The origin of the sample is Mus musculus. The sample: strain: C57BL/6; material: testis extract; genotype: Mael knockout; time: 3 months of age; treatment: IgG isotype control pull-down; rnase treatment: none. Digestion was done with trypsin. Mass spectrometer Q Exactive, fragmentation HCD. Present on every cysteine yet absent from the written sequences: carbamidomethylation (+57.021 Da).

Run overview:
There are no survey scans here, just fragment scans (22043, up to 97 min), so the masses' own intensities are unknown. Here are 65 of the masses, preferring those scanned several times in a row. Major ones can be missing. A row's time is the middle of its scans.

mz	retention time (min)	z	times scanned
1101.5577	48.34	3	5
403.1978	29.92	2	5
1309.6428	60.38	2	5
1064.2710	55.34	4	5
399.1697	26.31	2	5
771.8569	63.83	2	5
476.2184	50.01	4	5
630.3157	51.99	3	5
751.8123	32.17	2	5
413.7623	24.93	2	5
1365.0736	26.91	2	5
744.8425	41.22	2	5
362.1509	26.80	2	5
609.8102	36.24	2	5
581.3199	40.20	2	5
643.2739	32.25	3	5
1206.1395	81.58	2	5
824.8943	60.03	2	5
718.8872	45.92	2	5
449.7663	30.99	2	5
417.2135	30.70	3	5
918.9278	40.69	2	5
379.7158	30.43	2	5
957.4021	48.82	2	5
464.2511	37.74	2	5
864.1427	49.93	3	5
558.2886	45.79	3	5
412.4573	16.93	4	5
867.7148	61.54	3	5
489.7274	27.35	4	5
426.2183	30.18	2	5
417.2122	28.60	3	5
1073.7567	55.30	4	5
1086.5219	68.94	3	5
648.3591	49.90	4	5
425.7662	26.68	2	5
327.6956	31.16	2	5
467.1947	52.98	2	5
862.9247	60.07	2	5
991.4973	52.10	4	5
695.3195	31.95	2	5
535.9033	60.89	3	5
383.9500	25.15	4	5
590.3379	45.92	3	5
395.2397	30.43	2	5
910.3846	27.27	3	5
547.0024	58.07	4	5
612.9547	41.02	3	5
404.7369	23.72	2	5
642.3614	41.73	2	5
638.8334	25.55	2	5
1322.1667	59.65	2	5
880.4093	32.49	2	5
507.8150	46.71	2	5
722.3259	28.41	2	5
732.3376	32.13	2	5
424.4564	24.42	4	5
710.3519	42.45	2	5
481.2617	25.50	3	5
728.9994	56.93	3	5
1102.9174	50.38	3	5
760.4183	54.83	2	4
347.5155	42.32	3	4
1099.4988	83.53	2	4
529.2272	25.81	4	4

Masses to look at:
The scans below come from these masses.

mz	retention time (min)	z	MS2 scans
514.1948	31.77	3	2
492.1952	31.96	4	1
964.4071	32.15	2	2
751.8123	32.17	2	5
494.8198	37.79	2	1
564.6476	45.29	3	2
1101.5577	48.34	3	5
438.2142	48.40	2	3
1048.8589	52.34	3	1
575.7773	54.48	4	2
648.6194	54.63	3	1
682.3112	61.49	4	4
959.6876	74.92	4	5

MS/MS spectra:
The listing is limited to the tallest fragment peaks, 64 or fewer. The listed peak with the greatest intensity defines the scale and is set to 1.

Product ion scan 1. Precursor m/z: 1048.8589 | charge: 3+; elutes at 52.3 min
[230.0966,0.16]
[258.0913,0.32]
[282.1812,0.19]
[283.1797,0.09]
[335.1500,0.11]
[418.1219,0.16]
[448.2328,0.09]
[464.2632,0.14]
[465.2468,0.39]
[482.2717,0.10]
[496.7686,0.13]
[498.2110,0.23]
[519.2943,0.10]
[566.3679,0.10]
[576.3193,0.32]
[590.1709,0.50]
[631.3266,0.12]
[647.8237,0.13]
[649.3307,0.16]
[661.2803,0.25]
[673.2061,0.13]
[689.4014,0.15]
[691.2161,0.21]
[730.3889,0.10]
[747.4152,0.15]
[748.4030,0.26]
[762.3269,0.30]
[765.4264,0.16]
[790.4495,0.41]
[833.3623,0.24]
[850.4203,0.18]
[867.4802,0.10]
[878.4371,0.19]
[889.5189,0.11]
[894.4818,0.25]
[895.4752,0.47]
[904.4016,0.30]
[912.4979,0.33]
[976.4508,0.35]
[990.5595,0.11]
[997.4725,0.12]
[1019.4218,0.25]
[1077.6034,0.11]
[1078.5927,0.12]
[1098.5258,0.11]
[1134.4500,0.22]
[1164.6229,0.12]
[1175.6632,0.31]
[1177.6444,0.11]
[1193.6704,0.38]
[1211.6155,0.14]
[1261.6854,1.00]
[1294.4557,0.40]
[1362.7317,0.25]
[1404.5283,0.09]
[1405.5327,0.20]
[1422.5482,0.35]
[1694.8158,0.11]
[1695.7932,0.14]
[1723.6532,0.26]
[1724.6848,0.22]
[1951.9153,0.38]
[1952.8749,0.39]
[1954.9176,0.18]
Proposed peptides:
- GQPKAPSVFPLAPCCGDTPSSTVTLGCLVK, high
Marked peaks:
[230.0966,0.16] (PC-CO internal)
[258.0913,0.32] (PC internal)
[282.1812,0.19] (PLA internal)
[283.1797,0.09] (?)
[335.1500,0.11] (?)
[418.1219,0.16] (PCC internal)
[448.2328,0.09] (b9-NH3(2+))
[464.2632,0.14] (b5-H2O)
[465.2468,0.39] (b5-NH3)
[482.2717,0.10] (b5)
[496.7686,0.13] (b10-NH3(2+))
[498.2110,0.23] (?)
[519.2943,0.10] (y4)
[566.3679,0.10] (?)
[576.3193,0.32] (y5)
[590.1709,0.50] (PCCGD internal)
[631.3266,0.12] (?)
[647.8237,0.13] (?)
[649.3307,0.16] (b7-NH3)
[661.2803,0.25] (?)
[673.2061,0.13] (?)
[689.4014,0.15] (y6)
[691.2161,0.21] (PCCGDT internal)
[730.3889,0.10] (?)
[747.4152,0.15] (b8-H2O)
[748.4030,0.26] (b8-NH3)
[762.3269,0.30] (?)
[765.4264,0.16] (b8)
[790.4495,0.41] (y7)
[833.3623,0.24] (?)
[850.4203,0.18] (?)
[867.4802,0.10] (?)
[878.4371,0.19] (?)
[889.5189,0.11] (y8)
[894.4818,0.25] (b9-H2O)
[895.4752,0.47] (b9-NH3)
[904.4016,0.30] (?)
[912.4979,0.33] (b9)
[976.4508,0.35] (y18(2+))
[990.5595,0.11] (y9)
[997.4725,0.12] (?)
[1019.4218,0.25] (?)
[1077.6034,0.11] (y10)
[1078.5927,0.12] (y10 iso1)
[1098.5258,0.11] (?)
[1134.4500,0.22] (?)
[1164.6229,0.12] (y11)
[1175.6632,0.31] (b12-H2O)
[1177.6444,0.11] (?)
[1193.6704,0.38] (b12)
[1211.6155,0.14] (?)
[1261.6854,1.00] (y12)
[1294.4557,0.40] (?)
[1362.7317,0.25] (y13)
[1404.5283,0.09] (?)
[1405.5327,0.20] (?)
[1422.5482,0.35] (?)
[1694.8158,0.11] (y16)
[1695.7932,0.14] (y16 iso1)
[1723.6532,0.26] (?)
[1724.6848,0.22] (?)
[1951.9153,0.38] (y18)
[1952.8749,0.39] (?)
[1954.9176,0.18] (?)

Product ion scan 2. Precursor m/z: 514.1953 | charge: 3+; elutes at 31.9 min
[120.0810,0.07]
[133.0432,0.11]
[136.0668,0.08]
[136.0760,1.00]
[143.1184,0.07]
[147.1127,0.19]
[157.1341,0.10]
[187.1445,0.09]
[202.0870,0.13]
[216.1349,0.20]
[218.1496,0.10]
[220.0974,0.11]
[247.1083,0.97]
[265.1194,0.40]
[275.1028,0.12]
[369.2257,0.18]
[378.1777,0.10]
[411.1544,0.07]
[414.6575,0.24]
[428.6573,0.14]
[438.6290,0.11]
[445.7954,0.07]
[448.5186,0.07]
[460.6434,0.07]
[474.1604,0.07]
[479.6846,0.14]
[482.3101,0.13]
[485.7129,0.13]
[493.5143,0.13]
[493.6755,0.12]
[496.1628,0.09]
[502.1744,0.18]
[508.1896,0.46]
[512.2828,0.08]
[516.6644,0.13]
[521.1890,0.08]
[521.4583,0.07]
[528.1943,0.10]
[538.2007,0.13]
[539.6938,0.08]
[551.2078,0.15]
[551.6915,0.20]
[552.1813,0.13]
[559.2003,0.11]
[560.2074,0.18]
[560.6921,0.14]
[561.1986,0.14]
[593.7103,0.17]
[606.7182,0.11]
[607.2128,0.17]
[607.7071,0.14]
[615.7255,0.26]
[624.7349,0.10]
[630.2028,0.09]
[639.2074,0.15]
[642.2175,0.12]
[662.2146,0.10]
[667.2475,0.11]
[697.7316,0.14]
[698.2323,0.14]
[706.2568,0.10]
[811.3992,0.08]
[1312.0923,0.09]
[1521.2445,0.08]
Proposed peptides:
- EYEATLEECCAK plus a potassium ion in place of a proton (+37.956 Da), site not determined, high
Marked peaks:
[120.0810,0.07] (?)
[133.0432,0.11] (immonium C(cam))
[136.0668,0.08] (?)
[136.0760,1.00] (immonium Y)
[143.1184,0.07] (?)
[147.1127,0.19] (y1)
[157.1341,0.10] (?)
[187.1445,0.09] (?)
[202.0870,0.13] (?)
[216.1349,0.20] (?)
[218.1496,0.10] (y2)
[220.0974,0.11] (?)
[247.1083,0.97] (?)
[265.1194,0.40] (a2)
[275.1028,0.12] (b2-H2O)
[369.2257,0.18] (?)
[378.1777,0.10] (y3)
[411.1544,0.07] (?)
[414.6575,0.24] (?)
[428.6573,0.14] (?)
[438.6290,0.11] (?)
[445.7954,0.07] (?)
[448.5186,0.07] (?)
[460.6434,0.07] (?)
[474.1604,0.07] (y7(2+))
[479.6846,0.14] (?)
[482.3101,0.13] (?)
[485.7129,0.13] (?)
[493.5143,0.13] (?)
[493.6755,0.12] (?)
[496.1628,0.09] (?)
[502.1744,0.18] (?)
[508.1896,0.46] (precursor-H2O(3+))
[512.2828,0.08] (?)
[516.6644,0.13] (?)
[521.1890,0.08] (y4-NH3)
[521.4583,0.07] (?)
[528.1943,0.10] (?)
[538.2007,0.13] (y4)
[539.6938,0.08] (?)
[551.2078,0.15] (y9-H2O(2+))
[551.6915,0.20] (y9-NH3(2+))
[552.1813,0.13] (?)
[559.2003,0.11] (?)
[560.2074,0.18] (y9(2+))
[560.6921,0.14] (?)
[561.1986,0.14] (?)
[593.7103,0.17] (?)
[606.7182,0.11] (?)
[607.2128,0.17] (?)
[607.7071,0.14] (?)
[615.7255,0.26] (y10-H2O(2+))
[624.7349,0.10] (y10(2+))
[630.2028,0.09] (?)
[639.2074,0.15] (?)
[642.2175,0.12] (?)
[662.2146,0.10] (?)
[667.2475,0.11] (y5)
[697.7316,0.14] (y11-NH3(2+))
[698.2323,0.14] (y11-NH3(2+) iso1)
[706.2568,0.10] (y11(2+))
[811.3992,0.08] (?)
[1312.0923,0.09] (?)
[1521.2445,0.08] (?)

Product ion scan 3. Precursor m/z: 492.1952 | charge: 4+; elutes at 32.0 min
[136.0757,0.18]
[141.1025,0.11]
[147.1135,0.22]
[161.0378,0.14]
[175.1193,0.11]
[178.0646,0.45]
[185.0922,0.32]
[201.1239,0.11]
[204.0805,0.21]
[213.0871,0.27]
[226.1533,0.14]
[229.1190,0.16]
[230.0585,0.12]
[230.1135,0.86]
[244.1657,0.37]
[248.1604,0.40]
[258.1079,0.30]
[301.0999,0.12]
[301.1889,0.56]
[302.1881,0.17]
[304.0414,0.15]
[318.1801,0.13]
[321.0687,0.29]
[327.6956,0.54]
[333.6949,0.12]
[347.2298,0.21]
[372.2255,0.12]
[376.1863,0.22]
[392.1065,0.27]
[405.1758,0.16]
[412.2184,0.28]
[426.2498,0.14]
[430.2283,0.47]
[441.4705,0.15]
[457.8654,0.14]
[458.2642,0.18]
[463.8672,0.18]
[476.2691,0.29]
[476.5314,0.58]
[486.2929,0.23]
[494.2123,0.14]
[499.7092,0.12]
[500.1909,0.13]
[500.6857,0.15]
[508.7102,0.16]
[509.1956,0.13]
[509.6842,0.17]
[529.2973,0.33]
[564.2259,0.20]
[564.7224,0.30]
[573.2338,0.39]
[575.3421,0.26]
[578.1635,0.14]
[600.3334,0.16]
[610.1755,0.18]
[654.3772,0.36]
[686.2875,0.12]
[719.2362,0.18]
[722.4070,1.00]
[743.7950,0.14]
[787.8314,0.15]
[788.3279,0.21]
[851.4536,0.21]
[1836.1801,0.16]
Proposed peptides:
- CCAADDKEACFAVEGPK and a potassium ion in place of a proton (+37.956 Da), position not fixed by the fragments, high
Marked peaks:
[136.0757,0.18] (?)
[141.1025,0.11] (?)
[147.1135,0.22] (y1)
[161.0378,0.14] (?)
[175.1193,0.11] (?)
[178.0646,0.45] (?)
[185.0922,0.32] (?)
[201.1239,0.11] (?)
[204.0805,0.21] (?)
[213.0871,0.27] (?)
[226.1533,0.14] (y2-H2O)
[229.1190,0.16] (?)
[230.0585,0.12] (?)
[230.1135,0.86] (?)
[244.1657,0.37] (y2)
[248.1604,0.40] (?)
[258.1079,0.30] (AAD internal)
[301.0999,0.12] (?)
[301.1889,0.56] (y3)
[302.1881,0.17] (y3 iso1)
[304.0414,0.15] (?)
[318.1801,0.13] (FAV internal)
[321.0687,0.29] (b2)
[327.6956,0.54] (?)
[333.6949,0.12] (?)
[347.2298,0.21] (?)
[372.2255,0.12] (?)
[376.1863,0.22] (?)
[392.1065,0.27] (b3)
[405.1758,0.16] (?)
[412.2184,0.28] (y4-H2O)
[426.2498,0.14] (?)
[430.2283,0.47] (y4)
[441.4705,0.15] (?)
[457.8654,0.14] (?)
[458.2642,0.18] (?)
[463.8672,0.18] (?)
[476.2691,0.29] (?)
[476.5314,0.58] (?)
[486.2929,0.23] (?)
[494.2123,0.14] (?)
[499.7092,0.12] (?)
[500.1909,0.13] (?)
[500.6857,0.15] (?)
[508.7102,0.16] (?)
[509.1956,0.13] (?)
[509.6842,0.17] (?)
[529.2973,0.33] (y5)
[564.2259,0.20] (y10-H2O(2+))
[564.7224,0.30] (y10-NH3(2+))
[573.2338,0.39] (y10(2+))
[575.3421,0.26] (?)
[578.1635,0.14] (b5)
[600.3334,0.16] (y6)
[610.1755,0.18] (b10(2+))
[654.3772,0.36] (?)
[686.2875,0.12] (y12-NH3(2+))
[719.2362,0.18] (b12(2+))
[722.4070,1.00] (?)
[743.7950,0.14] (y13-NH3(2+))
[787.8314,0.15] (y14(2+))
[788.3279,0.21] (y14(2+) iso1)
[851.4536,0.21] (?)
[1836.1801,0.16] (?)

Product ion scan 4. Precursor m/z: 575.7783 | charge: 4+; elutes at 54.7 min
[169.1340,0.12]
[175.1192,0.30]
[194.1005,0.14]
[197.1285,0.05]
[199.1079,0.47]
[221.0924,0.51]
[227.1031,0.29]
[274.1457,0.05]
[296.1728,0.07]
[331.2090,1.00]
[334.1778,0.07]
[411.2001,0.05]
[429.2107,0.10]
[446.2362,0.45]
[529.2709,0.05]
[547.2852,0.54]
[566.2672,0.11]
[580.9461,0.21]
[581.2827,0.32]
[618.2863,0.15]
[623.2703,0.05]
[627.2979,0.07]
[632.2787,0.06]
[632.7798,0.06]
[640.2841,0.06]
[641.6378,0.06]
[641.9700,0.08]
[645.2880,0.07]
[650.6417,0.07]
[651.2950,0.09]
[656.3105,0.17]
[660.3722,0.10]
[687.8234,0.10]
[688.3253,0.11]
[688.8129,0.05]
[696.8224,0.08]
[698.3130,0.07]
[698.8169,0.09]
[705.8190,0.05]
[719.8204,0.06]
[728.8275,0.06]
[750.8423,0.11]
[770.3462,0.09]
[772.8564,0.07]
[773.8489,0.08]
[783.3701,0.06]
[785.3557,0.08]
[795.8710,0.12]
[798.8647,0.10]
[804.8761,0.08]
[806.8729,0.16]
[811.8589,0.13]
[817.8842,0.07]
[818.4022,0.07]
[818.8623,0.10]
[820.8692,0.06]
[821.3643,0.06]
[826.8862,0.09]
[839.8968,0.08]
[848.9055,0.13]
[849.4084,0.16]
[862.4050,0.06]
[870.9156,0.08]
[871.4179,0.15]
Proposed peptides:
- LSELLRYYTSASGDEMVSLK plus a potassium ion in place of a proton (+37.956 Da), site not determined, low
- EELGKVGSQSSFSGSMEIIEVS, very low
Another sequence also explains some of the peaks.
Marked peaks, assuming the first:
[169.1340,0.12] (?)
[175.1192,0.30] (?)
[194.1005,0.14] (?)
[197.1285,0.05] (?)
[199.1079,0.47] (?)
[221.0924,0.51] (?)
[227.1031,0.29] (?)
[274.1457,0.05] (?)
[296.1728,0.07] (?)
[331.2090,1.00] (?)
[334.1778,0.07] (?)
[411.2001,0.05] (y7(2+))
[429.2107,0.10] (?)
[446.2362,0.45] (?)
[529.2709,0.05] (?)
[547.2852,0.54] (?)
[566.2672,0.11] (?)
[580.9461,0.21] (?)
[581.2827,0.32] (?)
[618.2863,0.15] (?)
[623.2703,0.05] (?)
[627.2979,0.07] (?)
[632.2787,0.06] (?)
[632.7798,0.06] (b10(2+))
[640.2841,0.06] (?)
[641.6378,0.06] (?)
[641.9700,0.08] (?)
[645.2880,0.07] (?)
[650.6417,0.07] (?)
[651.2950,0.09] (?)
[656.3105,0.17] (?)
[660.3722,0.10] (?)
[687.8234,0.10] (?)
[688.3253,0.11] (?)
[688.8129,0.05] (?)
[696.8224,0.08] (?)
[698.3130,0.07] (?)
[698.8169,0.09] (?)
[705.8190,0.05] (?)
[719.8204,0.06] (?)
[728.8275,0.06] (?)
[750.8423,0.11] (?)
[770.3462,0.09] (?)
[772.8564,0.07] (?)
[773.8489,0.08] (?)
[783.3701,0.06] (?)
[785.3557,0.08] (?)
[795.8710,0.12] (?)
[798.8647,0.10] (?)
[804.8761,0.08] (?)
[806.8729,0.16] (?)
[811.8589,0.13] (?)
[817.8842,0.07] (?)
[818.4022,0.07] (?)
[818.8623,0.10] (?)
[820.8692,0.06] (?)
[821.3643,0.06] (?)
[826.8862,0.09] (?)
[839.8968,0.08] (?)
[848.9055,0.13] (?)
[849.4084,0.16] (?)
[862.4050,0.06] (b15(2+))
[870.9156,0.08] (?)
[871.4179,0.15] (?)

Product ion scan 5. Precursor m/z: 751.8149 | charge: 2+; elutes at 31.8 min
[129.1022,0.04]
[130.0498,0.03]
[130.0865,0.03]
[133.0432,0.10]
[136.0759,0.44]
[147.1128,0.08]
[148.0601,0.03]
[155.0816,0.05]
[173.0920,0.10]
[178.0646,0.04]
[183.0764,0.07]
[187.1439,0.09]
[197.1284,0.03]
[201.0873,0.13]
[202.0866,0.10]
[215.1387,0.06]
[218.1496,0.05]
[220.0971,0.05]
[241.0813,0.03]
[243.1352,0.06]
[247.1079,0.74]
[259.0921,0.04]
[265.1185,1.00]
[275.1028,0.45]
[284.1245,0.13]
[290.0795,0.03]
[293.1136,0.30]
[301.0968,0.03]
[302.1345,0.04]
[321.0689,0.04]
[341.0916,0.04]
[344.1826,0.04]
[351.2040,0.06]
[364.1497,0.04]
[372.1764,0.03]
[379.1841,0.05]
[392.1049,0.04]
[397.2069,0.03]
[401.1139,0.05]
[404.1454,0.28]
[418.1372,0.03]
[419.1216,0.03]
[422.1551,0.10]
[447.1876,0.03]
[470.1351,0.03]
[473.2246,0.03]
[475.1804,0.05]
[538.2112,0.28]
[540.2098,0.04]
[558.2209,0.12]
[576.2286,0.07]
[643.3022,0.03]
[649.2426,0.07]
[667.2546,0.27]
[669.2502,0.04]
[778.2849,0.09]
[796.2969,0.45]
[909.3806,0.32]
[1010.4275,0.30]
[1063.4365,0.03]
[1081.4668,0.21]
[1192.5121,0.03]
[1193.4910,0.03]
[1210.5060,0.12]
Relative to scan 2, this peptide measures about 37.95 Da lighter. Recurring here: scan 2's y1, y2, y4 and y5.
Proposed peptides:
- EYEATLEECCAK, very high
Marked peaks:
[129.1022,0.04] (y1-H2O)
[130.0498,0.03] (?)
[130.0865,0.03] (y1-NH3)
[133.0432,0.10] (immonium C(cam))
[136.0759,0.44] (immonium Y)
[147.1128,0.08] (y1)
[148.0601,0.03] (?)
[155.0816,0.05] (AT-H2O internal)
[173.0920,0.10] (AT internal)
[178.0646,0.04] (?)
[183.0764,0.07] (EA-H2O internal)
[187.1439,0.09] (TL-CO internal)
[197.1284,0.03] (TL-H2O internal)
[201.0873,0.13] (EA internal)
[202.0866,0.10] (?)
[215.1387,0.06] (TL internal)
[218.1496,0.05] (y2)
[220.0971,0.05] (?)
[241.0813,0.03] (EE-H2O internal)
[243.1352,0.06] (LE internal)
[247.1079,0.74] (?)
[259.0921,0.04] (EE internal)
[265.1185,1.00] (a2)
[275.1028,0.45] (b2-H2O)
[284.1245,0.13] (EAT-H2O internal)
[290.0795,0.03] (EC internal)
[293.1136,0.30] (b2)
[301.0968,0.03] (?)
[302.1345,0.04] (EAT internal)
[321.0689,0.04] (CC internal)
[341.0916,0.04] (?)
[344.1826,0.04] (TLE internal)
[351.2040,0.06] (?)
[364.1497,0.04] (YEA internal)
[372.1764,0.03] (LEE internal)
[379.1841,0.05] (?)
[392.1049,0.04] (CCA internal)
[397.2069,0.03] (?)
[401.1139,0.05] (EEC-H2O internal)
[404.1454,0.28] (b3-H2O)
[418.1372,0.03] (?)
[419.1216,0.03] (EEC internal)
[422.1551,0.10] (b3)
[447.1876,0.03] (?)
[470.1351,0.03] (?)
[473.2246,0.03] (TLEE internal)
[475.1804,0.05] (b4-H2O)
[538.2112,0.28] (y4)
[540.2098,0.04] (?)
[558.2209,0.12] (?)
[576.2286,0.07] (b5-H2O)
[643.3022,0.03] (?)
[649.2426,0.07] (y5-H2O)
[667.2546,0.27] (y5)
[669.2502,0.04] (?)
[778.2849,0.09] (y6-H2O)
[796.2969,0.45] (y6)
[909.3806,0.32] (y7)
[1010.4275,0.30] (y8)
[1063.4365,0.03] (?)
[1081.4668,0.21] (y9)
[1192.5121,0.03] (?)
[1193.4910,0.03] (y10-NH3)
[1210.5060,0.12] (y10)

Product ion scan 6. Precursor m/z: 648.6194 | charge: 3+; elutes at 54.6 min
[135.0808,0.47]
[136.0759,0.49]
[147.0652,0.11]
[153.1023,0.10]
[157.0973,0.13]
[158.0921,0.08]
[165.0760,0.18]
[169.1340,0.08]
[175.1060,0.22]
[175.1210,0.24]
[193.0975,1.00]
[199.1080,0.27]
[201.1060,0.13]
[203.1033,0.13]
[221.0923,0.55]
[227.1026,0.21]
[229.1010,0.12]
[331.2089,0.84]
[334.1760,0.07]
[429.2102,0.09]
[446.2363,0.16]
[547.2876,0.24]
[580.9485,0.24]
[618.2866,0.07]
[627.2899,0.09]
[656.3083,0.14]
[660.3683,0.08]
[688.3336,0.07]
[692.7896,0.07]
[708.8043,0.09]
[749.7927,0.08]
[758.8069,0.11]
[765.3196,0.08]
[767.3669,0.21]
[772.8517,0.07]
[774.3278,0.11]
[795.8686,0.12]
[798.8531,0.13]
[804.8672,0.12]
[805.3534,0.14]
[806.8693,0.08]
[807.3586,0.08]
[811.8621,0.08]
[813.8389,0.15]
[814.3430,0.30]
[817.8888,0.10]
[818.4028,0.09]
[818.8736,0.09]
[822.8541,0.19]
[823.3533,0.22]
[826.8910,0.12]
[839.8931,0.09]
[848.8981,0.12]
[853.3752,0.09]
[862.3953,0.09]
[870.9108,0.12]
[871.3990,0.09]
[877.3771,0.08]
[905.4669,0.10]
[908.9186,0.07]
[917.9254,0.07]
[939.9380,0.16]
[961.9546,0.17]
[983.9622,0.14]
Proposed peptides:
- TTPPMLDSDGSFFLYSK + a calcium ion in place of two protons (+37.947 Da) (site open), low
Marked peaks:
[135.0808,0.47] (?)
[136.0759,0.49] (immonium Y)
[147.0652,0.11] (?)
[153.1023,0.10] (?)
[157.0973,0.13] (?)
[158.0921,0.08] (?)
[165.0760,0.18] (?)
[169.1340,0.08] (?)
[175.1060,0.22] (a2)
[175.1210,0.24] (?)
[193.0975,1.00] (?)
[199.1080,0.27] (y3(2+))
[201.1060,0.13] (?)
[203.1033,0.13] (b2)
[221.0923,0.55] (?)
[227.1026,0.21] (?)
[229.1010,0.12] (?)
[331.2089,0.84] (?)
[334.1760,0.07] (?)
[429.2102,0.09] (?)
[446.2363,0.16] (y7(2+))
[547.2876,0.24] (?)
[580.9485,0.24] (?)
[618.2866,0.07] (?)
[627.2899,0.09] (?)
[656.3083,0.14] (?)
[660.3683,0.08] (?)
[688.3336,0.07] (?)
[692.7896,0.07] (?)
[708.8043,0.09] (y12(2+))
[749.7927,0.08] (?)
[758.8069,0.11] (?)
[765.3196,0.08] (y13-H2O(2+))
[767.3669,0.21] (?)
[772.8517,0.07] (?)
[774.3278,0.11] (y13(2+))
[795.8686,0.12] (?)
[798.8531,0.13] (?)
[804.8672,0.12] (?)
[805.3534,0.14] (?)
[806.8693,0.08] (?)
[807.3586,0.08] (?)
[811.8621,0.08] (?)
[813.8389,0.15] (?)
[814.3430,0.30] (y14-NH3(2+))
[817.8888,0.10] (?)
[818.4028,0.09] (?)
[818.8736,0.09] (?)
[822.8541,0.19] (y14(2+))
[823.3533,0.22] (y14(2+) iso1)
[826.8910,0.12] (?)
[839.8931,0.09] (?)
[848.8981,0.12] (?)
[853.3752,0.09] (?)
[862.3953,0.09] (?)
[870.9108,0.12] (?)
[871.3990,0.09] (?)
[877.3771,0.08] (?)
[905.4669,0.10] (?)
[908.9186,0.07] (?)
[917.9254,0.07] (?)
[939.9380,0.16] (?)
[961.9546,0.17] (?)
[983.9622,0.14] (?)

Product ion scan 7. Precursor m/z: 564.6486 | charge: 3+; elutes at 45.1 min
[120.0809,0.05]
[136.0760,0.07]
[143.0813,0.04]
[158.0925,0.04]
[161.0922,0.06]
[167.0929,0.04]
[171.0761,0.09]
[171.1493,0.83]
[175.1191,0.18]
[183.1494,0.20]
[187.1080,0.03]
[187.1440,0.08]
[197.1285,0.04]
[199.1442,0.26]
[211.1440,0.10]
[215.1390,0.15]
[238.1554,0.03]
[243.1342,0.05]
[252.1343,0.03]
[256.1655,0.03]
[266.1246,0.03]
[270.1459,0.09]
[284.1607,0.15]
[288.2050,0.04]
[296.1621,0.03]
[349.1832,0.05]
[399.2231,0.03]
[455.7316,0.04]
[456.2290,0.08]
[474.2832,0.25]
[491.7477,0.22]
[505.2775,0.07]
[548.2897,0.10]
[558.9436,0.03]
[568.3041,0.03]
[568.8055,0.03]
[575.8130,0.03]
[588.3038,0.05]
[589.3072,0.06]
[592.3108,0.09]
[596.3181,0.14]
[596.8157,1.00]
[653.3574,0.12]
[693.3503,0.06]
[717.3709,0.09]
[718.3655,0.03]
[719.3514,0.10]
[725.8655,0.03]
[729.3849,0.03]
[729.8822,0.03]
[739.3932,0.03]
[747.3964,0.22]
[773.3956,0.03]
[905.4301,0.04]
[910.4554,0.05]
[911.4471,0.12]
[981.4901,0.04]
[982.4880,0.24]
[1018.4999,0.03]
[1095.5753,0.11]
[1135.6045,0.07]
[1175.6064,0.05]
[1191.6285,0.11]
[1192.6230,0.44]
Proposed peptides:
- KKELEEIVQPIISK with a calcium ion in place of two protons (+37.947 Da) (unlocalised), very low
- LAAHGNARPVTRGAGSR with an M+1 precursor, very low
Another sequence also explains some of the peaks.
Marked peaks, assuming the first:
[120.0809,0.05] (?)
[136.0760,0.07] (?)
[143.0813,0.04] (?)
[158.0925,0.04] (?)
[161.0922,0.06] (?)
[167.0929,0.04] (?)
[171.0761,0.09] (?)
[171.1493,0.83] (?)
[175.1191,0.18] (?)
[183.1494,0.20] (?)
[187.1080,0.03] (?)
[187.1440,0.08] (?)
[197.1285,0.04] (?)
[199.1442,0.26] (?)
[211.1440,0.10] (?)
[215.1390,0.15] (?)
[238.1554,0.03] (?)
[243.1342,0.05] (?)
[252.1343,0.03] (?)
[256.1655,0.03] (?)
[266.1246,0.03] (?)
[270.1459,0.09] (?)
[284.1607,0.15] (?)
[288.2050,0.04] (?)
[296.1621,0.03] (?)
[349.1832,0.05] (?)
[399.2231,0.03] (?)
[455.7316,0.04] (?)
[456.2290,0.08] (?)
[474.2832,0.25] (?)
[491.7477,0.22] (?)
[505.2775,0.07] (y9-NH3(2+))
[548.2897,0.10] (?)
[558.9436,0.03] (?)
[568.3041,0.03] (b9(2+))
[568.8055,0.03] (b9(2+) iso1)
[575.8130,0.03] (?)
[588.3038,0.05] (?)
[589.3072,0.06] (?)
[592.3108,0.09] (?)
[596.3181,0.14] (?)
[596.8157,1.00] (?)
[653.3574,0.12] (?)
[693.3503,0.06] (?)
[717.3709,0.09] (?)
[718.3655,0.03] (y12(2+))
[719.3514,0.10] (?)
[725.8655,0.03] (?)
[729.3849,0.03] (?)
[729.8822,0.03] (b12(2+))
[739.3932,0.03] (?)
[747.3964,0.22] (?)
[773.3956,0.03] (b13(2+))
[905.4301,0.04] (?)
[910.4554,0.05] (?)
[911.4471,0.12] (?)
[981.4901,0.04] (?)
[982.4880,0.24] (?)
[1018.4999,0.03] (?)
[1095.5753,0.11] (?)
[1135.6045,0.07] (b9)
[1175.6064,0.05] (?)
[1191.6285,0.11] (?)
[1192.6230,0.44] (?)

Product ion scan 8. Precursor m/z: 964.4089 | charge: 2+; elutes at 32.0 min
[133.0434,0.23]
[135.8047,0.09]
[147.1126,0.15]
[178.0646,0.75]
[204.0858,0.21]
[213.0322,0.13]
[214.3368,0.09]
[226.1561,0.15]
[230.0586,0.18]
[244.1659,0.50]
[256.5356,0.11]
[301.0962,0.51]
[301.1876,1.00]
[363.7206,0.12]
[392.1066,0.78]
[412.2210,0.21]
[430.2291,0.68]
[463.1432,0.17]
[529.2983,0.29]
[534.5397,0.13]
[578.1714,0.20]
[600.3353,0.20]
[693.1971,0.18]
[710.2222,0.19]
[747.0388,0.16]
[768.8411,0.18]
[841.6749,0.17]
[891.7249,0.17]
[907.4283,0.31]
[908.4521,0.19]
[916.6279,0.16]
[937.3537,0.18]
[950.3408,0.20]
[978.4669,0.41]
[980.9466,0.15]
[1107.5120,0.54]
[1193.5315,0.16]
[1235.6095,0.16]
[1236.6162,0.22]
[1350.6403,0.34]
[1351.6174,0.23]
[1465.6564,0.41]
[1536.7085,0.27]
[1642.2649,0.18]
Relative to scan 3, this peptide measures about 37.95 Da lighter. Shared peaks include that scan's b3, b5, y1, y2, y3, y4, y5 and y6.
Proposed peptides:
- CCAADDKEACFAVEGPK, very high
Marked peaks:
[133.0434,0.23] (a1)
[135.8047,0.09] (?)
[147.1126,0.15] (y1)
[178.0646,0.75] (?)
[204.0858,0.21] (?)
[213.0322,0.13] (?)
[214.3368,0.09] (?)
[226.1561,0.15] (y2-H2O)
[230.0586,0.18] (?)
[244.1659,0.50] (y2)
[256.5356,0.11] (?)
[301.0962,0.51] (?)
[301.1876,1.00] (y3)
[363.7206,0.12] (?)
[392.1066,0.78] (b3)
[412.2210,0.21] (y4-H2O)
[430.2291,0.68] (y4)
[463.1432,0.17] (b4)
[529.2983,0.29] (y5)
[534.5397,0.13] (?)
[578.1714,0.20] (b5)
[600.3353,0.20] (y6)
[693.1971,0.18] (b6)
[710.2222,0.19] (?)
[747.0388,0.16] (?)
[768.8411,0.18] (?)
[841.6749,0.17] (?)
[891.7249,0.17] (?)
[907.4283,0.31] (y8)
[908.4521,0.19] (?)
[916.6279,0.16] (?)
[937.3537,0.18] (?)
[950.3408,0.20] (b8)
[978.4669,0.41] (y9)
[980.9466,0.15] (?)
[1107.5120,0.54] (y10)
[1193.5315,0.16] (?)
[1235.6095,0.16] (y11)
[1236.6162,0.22] (y11 iso1)
[1350.6403,0.34] (y12)
[1351.6174,0.23] (?)
[1465.6564,0.41] (y13)
[1536.7085,0.27] (y14)
[1642.2649,0.18] (?)

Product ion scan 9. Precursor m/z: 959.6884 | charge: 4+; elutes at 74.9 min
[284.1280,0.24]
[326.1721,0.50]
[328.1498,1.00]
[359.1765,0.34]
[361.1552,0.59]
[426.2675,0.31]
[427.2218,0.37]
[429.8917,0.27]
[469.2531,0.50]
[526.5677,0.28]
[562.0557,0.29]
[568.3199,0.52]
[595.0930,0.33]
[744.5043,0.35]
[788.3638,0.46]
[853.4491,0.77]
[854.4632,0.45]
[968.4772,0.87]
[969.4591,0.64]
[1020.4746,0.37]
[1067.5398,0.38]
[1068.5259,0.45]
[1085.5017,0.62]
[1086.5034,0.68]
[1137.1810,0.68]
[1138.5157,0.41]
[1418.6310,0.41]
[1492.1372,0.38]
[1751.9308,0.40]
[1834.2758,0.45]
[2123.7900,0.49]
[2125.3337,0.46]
Proposed peptides:
- TPEVTCVVVDVSHEDPEVQFNWYVDGVEVHNAK + a calcium ion in place of two protons (+37.947 Da) (site open), low
Marked peaks:
[284.1280,0.24] (?)
[326.1721,0.50] (PEV internal)
[328.1498,1.00] (b3)
[359.1765,0.34] (CVV internal)
[361.1552,0.59] (VTC internal)
[426.2675,0.31] (?)
[427.2218,0.37] (b4)
[429.8917,0.27] (?)
[469.2531,0.50] (y4)
[526.5677,0.28] (?)
[562.0557,0.29] (?)
[568.3199,0.52] (y5)
[595.0930,0.33] (?)
[744.5043,0.35] (?)
[788.3638,0.46] (?)
[853.4491,0.77] (y8)
[854.4632,0.45] (y8 iso1)
[968.4772,0.87] (y9)
[969.4591,0.64] (?)
[1020.4746,0.37] (?)
[1067.5398,0.38] (y10)
[1068.5259,0.45] (y10 iso1)
[1085.5017,0.62] (?)
[1086.5034,0.68] (?)
[1137.1810,0.68] (y29(3+))
[1138.5157,0.41] (?)
[1418.6310,0.41] (?)
[1492.1372,0.38] (b25(2+))
[1751.9308,0.40] (?)
[1834.2758,0.45] (?)
[2123.7900,0.49] (?)
[2125.3337,0.46] (?)

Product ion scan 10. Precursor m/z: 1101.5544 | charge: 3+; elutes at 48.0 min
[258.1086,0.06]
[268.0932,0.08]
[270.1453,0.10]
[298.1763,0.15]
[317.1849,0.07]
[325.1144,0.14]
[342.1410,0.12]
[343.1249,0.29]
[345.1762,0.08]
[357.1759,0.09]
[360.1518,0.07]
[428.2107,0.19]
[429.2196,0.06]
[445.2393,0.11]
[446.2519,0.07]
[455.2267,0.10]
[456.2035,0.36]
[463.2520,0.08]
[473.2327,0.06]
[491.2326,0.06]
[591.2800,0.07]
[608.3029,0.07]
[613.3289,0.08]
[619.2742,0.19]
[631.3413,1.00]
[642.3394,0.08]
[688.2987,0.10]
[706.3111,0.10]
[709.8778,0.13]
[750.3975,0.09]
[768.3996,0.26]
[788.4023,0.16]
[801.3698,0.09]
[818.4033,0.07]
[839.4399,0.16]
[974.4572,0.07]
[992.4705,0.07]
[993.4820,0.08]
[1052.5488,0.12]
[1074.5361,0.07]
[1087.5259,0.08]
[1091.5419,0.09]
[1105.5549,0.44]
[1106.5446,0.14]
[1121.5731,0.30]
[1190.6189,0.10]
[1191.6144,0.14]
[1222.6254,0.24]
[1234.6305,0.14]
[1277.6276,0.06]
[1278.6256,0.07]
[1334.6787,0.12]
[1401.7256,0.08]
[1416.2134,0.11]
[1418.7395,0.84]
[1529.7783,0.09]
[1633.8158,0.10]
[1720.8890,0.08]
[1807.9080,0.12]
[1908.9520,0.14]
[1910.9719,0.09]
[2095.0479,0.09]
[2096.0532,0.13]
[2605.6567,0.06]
Proposed peptides:
- ALRGHSHFVSDVVISSDGQFALSGSWDGTLR with an M+1 precursor, low
- HGPSSNVEALEKASILTSSFTAEDDRGGSVIK, very low
- ALRGHSHFVSDVVISSDGQ[+0.9840]FALSGSWDGTLR, very low
Marked peaks, assuming the first:
[258.1086,0.06] (?)
[268.0932,0.08] (?)
[270.1453,0.10] (?)
[298.1763,0.15] (?)
[317.1849,0.07] (?)
[325.1144,0.14] (?)
[342.1410,0.12] (?)
[343.1249,0.29] (?)
[345.1762,0.08] (?)
[357.1759,0.09] (?)
[360.1518,0.07] (?)
[428.2107,0.19] (?)
[429.2196,0.06] (?)
[445.2393,0.11] (b8-NH3(2+))
[446.2519,0.07] (?)
[455.2267,0.10] (?)
[456.2035,0.36] (?)
[463.2520,0.08] (?)
[473.2327,0.06] (?)
[491.2326,0.06] (?)
[591.2800,0.07] (?)
[608.3029,0.07] (?)
[613.3289,0.08] (?)
[619.2742,0.19] (?)
[631.3413,1.00] (?)
[642.3394,0.08] (?)
[688.2987,0.10] (?)
[706.3111,0.10] (?)
[709.8778,0.13] (?)
[750.3975,0.09] (?)
[768.3996,0.26] (?)
[788.4023,0.16] (?)
[801.3698,0.09] (?)
[818.4033,0.07] (?)
[839.4399,0.16] (?)
[974.4572,0.07] (?)
[992.4705,0.07] (?)
[993.4820,0.08] (?)
[1052.5488,0.12] (?)
[1074.5361,0.07] (b10-H2O)
[1087.5259,0.08] (?)
[1091.5419,0.09] (y10)
[1105.5549,0.44] (y21(2+))
[1106.5446,0.14] (?)
[1121.5731,0.30] (?)
[1190.6189,0.10] (?)
[1191.6144,0.14] (?)
[1222.6254,0.24] (?)
[1234.6305,0.14] (b24(2+))
[1277.6276,0.06] (?)
[1278.6256,0.07] (?)
[1334.6787,0.12] (?)
[1401.7256,0.08] (?)
[1416.2134,0.11] (?)
[1418.7395,0.84] (?)
[1529.7783,0.09] (?)
[1633.8158,0.10] (?)
[1720.8890,0.08] (?)
[1807.9080,0.12] (b17)
[1908.9520,0.14] (?)
[1910.9719,0.09] (?)
[2095.0479,0.09] (y20)
[2096.0532,0.13] (y20 iso1)
[2605.6567,0.06] (?)

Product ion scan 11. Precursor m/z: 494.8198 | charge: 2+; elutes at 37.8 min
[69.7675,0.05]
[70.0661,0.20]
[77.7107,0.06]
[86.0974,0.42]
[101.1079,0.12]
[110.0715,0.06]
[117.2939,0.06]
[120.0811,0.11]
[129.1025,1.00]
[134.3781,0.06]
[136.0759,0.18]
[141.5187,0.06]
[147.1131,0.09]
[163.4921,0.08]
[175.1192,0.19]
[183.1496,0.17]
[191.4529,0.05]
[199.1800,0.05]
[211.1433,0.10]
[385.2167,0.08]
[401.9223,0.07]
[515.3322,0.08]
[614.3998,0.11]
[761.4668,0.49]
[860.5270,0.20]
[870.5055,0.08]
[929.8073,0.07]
Proposed peptides:
- KVFVINLR, very high
Marked peaks:
[69.7675,0.05] (?)
[70.0661,0.20] (?)
[77.7107,0.06] (?)
[86.0974,0.42] (immonium L/I)
[101.1079,0.12] (a1)
[110.0715,0.06] (?)
[117.2939,0.06] (?)
[120.0811,0.11] (immonium F)
[129.1025,1.00] (?)
[134.3781,0.06] (?)
[136.0759,0.18] (?)
[141.5187,0.06] (?)
[147.1131,0.09] (?)
[163.4921,0.08] (?)
[175.1192,0.19] (y1)
[183.1496,0.17] (?)
[191.4529,0.05] (?)
[199.1800,0.05] (?)
[211.1433,0.10] (b2-NH3)
[385.2167,0.08] (y3-NH3)
[401.9223,0.07] (?)
[515.3322,0.08] (y4)
[614.3998,0.11] (y5)
[761.4668,0.49] (y6)
[860.5270,0.20] (y7)
[870.5055,0.08] (?)
[929.8073,0.07] (?)

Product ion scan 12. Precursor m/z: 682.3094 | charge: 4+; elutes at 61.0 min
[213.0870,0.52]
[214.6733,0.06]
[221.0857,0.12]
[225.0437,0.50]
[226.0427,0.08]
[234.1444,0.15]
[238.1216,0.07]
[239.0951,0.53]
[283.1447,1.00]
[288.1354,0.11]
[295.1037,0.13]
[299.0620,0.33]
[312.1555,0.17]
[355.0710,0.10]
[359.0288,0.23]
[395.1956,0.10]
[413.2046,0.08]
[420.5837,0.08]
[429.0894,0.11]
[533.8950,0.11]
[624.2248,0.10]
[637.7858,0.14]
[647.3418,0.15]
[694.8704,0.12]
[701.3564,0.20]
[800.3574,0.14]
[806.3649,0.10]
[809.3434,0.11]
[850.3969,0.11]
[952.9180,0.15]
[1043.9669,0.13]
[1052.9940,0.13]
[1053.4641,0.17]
Proposed peptides:
- YFPDVTVTWEVDGTTQTTGIENSK, carrying a calcium ion in place of two protons (+37.947 Da) at an undetermined site, low
Marked peaks:
[213.0870,0.52] (?)
[214.6733,0.06] (?)
[221.0857,0.12] (?)
[225.0437,0.50] (?)
[226.0427,0.08] (?)
[234.1444,0.15] (y2)
[238.1216,0.07] (?)
[239.0951,0.53] (?)
[283.1447,1.00] (a2)
[288.1354,0.11] (?)
[295.1037,0.13] (?)
[299.0620,0.33] (?)
[312.1555,0.17] (PDV internal)
[355.0710,0.10] (?)
[359.0288,0.23] (?)
[395.1956,0.10] (?)
[413.2046,0.08] (PDVT internal)
[420.5837,0.08] (?)
[429.0894,0.11] (?)
[533.8950,0.11] (?)
[624.2248,0.10] (?)
[637.7858,0.14] (?)
[647.3418,0.15] (y6)
[694.8704,0.12] (?)
[701.3564,0.20] (?)
[800.3574,0.14] (y15-H2O(2+))
[806.3649,0.10] (?)
[809.3434,0.11] (y15(2+))
[850.3969,0.11] (?)
[952.9180,0.15] (y17(2+))
[1043.9669,0.13] (y19-H2O(2+))
[1052.9940,0.13] (y19(2+))
[1053.4641,0.17] (?)

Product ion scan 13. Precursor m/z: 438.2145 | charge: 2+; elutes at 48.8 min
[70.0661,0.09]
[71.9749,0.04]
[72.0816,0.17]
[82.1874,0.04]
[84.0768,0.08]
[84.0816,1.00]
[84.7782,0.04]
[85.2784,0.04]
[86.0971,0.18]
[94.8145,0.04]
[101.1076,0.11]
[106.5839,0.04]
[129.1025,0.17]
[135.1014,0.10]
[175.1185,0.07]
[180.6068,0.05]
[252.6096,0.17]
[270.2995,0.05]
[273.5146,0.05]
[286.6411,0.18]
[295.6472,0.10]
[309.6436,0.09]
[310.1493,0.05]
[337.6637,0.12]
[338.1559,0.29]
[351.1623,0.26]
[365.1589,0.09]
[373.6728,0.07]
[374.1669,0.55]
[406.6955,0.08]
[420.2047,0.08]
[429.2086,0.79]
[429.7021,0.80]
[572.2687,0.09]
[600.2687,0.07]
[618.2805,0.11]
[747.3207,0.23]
Proposed peptides:
- KEQGEER, high
Marked peaks:
[70.0661,0.09] (?)
[71.9749,0.04] (?)
[72.0816,0.17] (?)
[82.1874,0.04] (?)
[84.0768,0.08] (?)
[84.0816,1.00] (immonium K-NH3)
[84.7782,0.04] (?)
[85.2784,0.04] (?)
[86.0971,0.18] (?)
[94.8145,0.04] (?)
[101.1076,0.11] (a1)
[106.5839,0.04] (?)
[129.1025,0.17] (?)
[135.1014,0.10] (?)
[175.1185,0.07] (y1)
[180.6068,0.05] (?)
[252.6096,0.17] (?)
[270.2995,0.05] (?)
[273.5146,0.05] (?)
[286.6411,0.18] (b5(2+))
[295.6472,0.10] (?)
[309.6436,0.09] (y5(2+))
[310.1493,0.05] (y5(2+) iso1)
[337.6637,0.12] (?)
[338.1559,0.29] (?)
[351.1623,0.26] (b6(2+))
[365.1589,0.09] (y6-H2O(2+))
[373.6728,0.07] (?)
[374.1669,0.55] (y6(2+))
[406.6955,0.08] (?)
[420.2047,0.08] (?)
[429.2086,0.79] (precursor-H2O(2+))
[429.7021,0.80] (precursor-NH3(2+))
[572.2687,0.09] (b5)
[600.2687,0.07] (y5-H2O)
[618.2805,0.11] (y5)
[747.3207,0.23] (y6)

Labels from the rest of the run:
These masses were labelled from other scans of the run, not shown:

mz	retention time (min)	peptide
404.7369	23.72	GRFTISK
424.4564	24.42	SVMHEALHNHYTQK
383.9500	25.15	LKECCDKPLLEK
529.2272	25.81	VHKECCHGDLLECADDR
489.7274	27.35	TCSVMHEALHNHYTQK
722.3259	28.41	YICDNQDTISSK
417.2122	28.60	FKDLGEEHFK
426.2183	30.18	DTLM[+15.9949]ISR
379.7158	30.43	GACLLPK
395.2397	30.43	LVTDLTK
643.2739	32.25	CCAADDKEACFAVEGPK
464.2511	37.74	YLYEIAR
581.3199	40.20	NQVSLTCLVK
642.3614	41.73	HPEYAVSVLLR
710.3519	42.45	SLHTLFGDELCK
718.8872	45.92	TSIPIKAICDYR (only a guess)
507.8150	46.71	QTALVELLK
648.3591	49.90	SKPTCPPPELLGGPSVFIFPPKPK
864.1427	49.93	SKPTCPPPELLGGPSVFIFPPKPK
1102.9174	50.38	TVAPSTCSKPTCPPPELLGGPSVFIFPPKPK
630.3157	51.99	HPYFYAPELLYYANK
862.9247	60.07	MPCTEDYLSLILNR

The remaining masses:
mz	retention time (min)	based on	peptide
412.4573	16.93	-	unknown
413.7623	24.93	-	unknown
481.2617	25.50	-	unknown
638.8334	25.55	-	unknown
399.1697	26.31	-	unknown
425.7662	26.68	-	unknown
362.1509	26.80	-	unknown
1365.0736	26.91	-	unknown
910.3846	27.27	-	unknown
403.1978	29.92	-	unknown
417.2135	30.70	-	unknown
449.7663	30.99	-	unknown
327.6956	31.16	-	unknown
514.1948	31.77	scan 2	EYEATLEECCAK + a potassium ion in place of a proton (+37.956 Da) (site open)
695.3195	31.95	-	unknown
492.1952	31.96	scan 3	CCAADDKEACFAVEGPK and a potassium ion in place of a proton (+37.956 Da), position not fixed by the fragments
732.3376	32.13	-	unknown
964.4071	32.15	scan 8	CCAADDKEACFAVEGPK
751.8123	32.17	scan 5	EYEATLEECCAK
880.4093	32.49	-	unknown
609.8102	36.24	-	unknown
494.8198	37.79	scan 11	KVFVINLR
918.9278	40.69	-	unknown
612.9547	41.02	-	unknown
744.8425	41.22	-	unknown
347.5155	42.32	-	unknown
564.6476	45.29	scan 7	KKELEEIVQPIISK with a calcium ion in place of two protons (+37.947 Da); the site is not settled (only a guess)
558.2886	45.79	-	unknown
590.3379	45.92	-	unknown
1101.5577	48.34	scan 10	ALRGHSHFVSDVVISSDGQFALSGSWDGTLR with an M+1 precursor (uncertain)
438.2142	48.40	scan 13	KEQGEER
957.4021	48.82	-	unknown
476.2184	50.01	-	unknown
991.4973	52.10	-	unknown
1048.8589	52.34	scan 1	GQPKAPSVFPLAPCCGDTPSSTVTLGCLVK
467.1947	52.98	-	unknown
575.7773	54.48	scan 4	LSELLRYYTSASGDEMVSLK and a potassium ion in place of a proton (+37.956 Da), position not fixed by the fragments (only a guess)
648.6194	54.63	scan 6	TTPPMLDSDGSFFLYSK with a calcium ion in place of two protons (+37.947 Da) (unlocalised) (only a guess)
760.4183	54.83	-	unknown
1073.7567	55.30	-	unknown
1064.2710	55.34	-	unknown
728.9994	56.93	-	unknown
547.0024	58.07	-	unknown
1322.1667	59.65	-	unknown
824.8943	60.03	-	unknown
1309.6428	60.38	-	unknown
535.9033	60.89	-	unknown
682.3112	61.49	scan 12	YFPDVTVTWEVDGTTQTTGIENSK plus a calcium ion in place of two protons (+37.947 Da), site not determined (only a guess)
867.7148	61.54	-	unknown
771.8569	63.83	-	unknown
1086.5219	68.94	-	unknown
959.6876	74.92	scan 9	TPEVTCVVVDVSHEDPEVQFNWYVDGVEVHNAK + a calcium ion in place of two protons (+37.947 Da) (site open) (only a guess)
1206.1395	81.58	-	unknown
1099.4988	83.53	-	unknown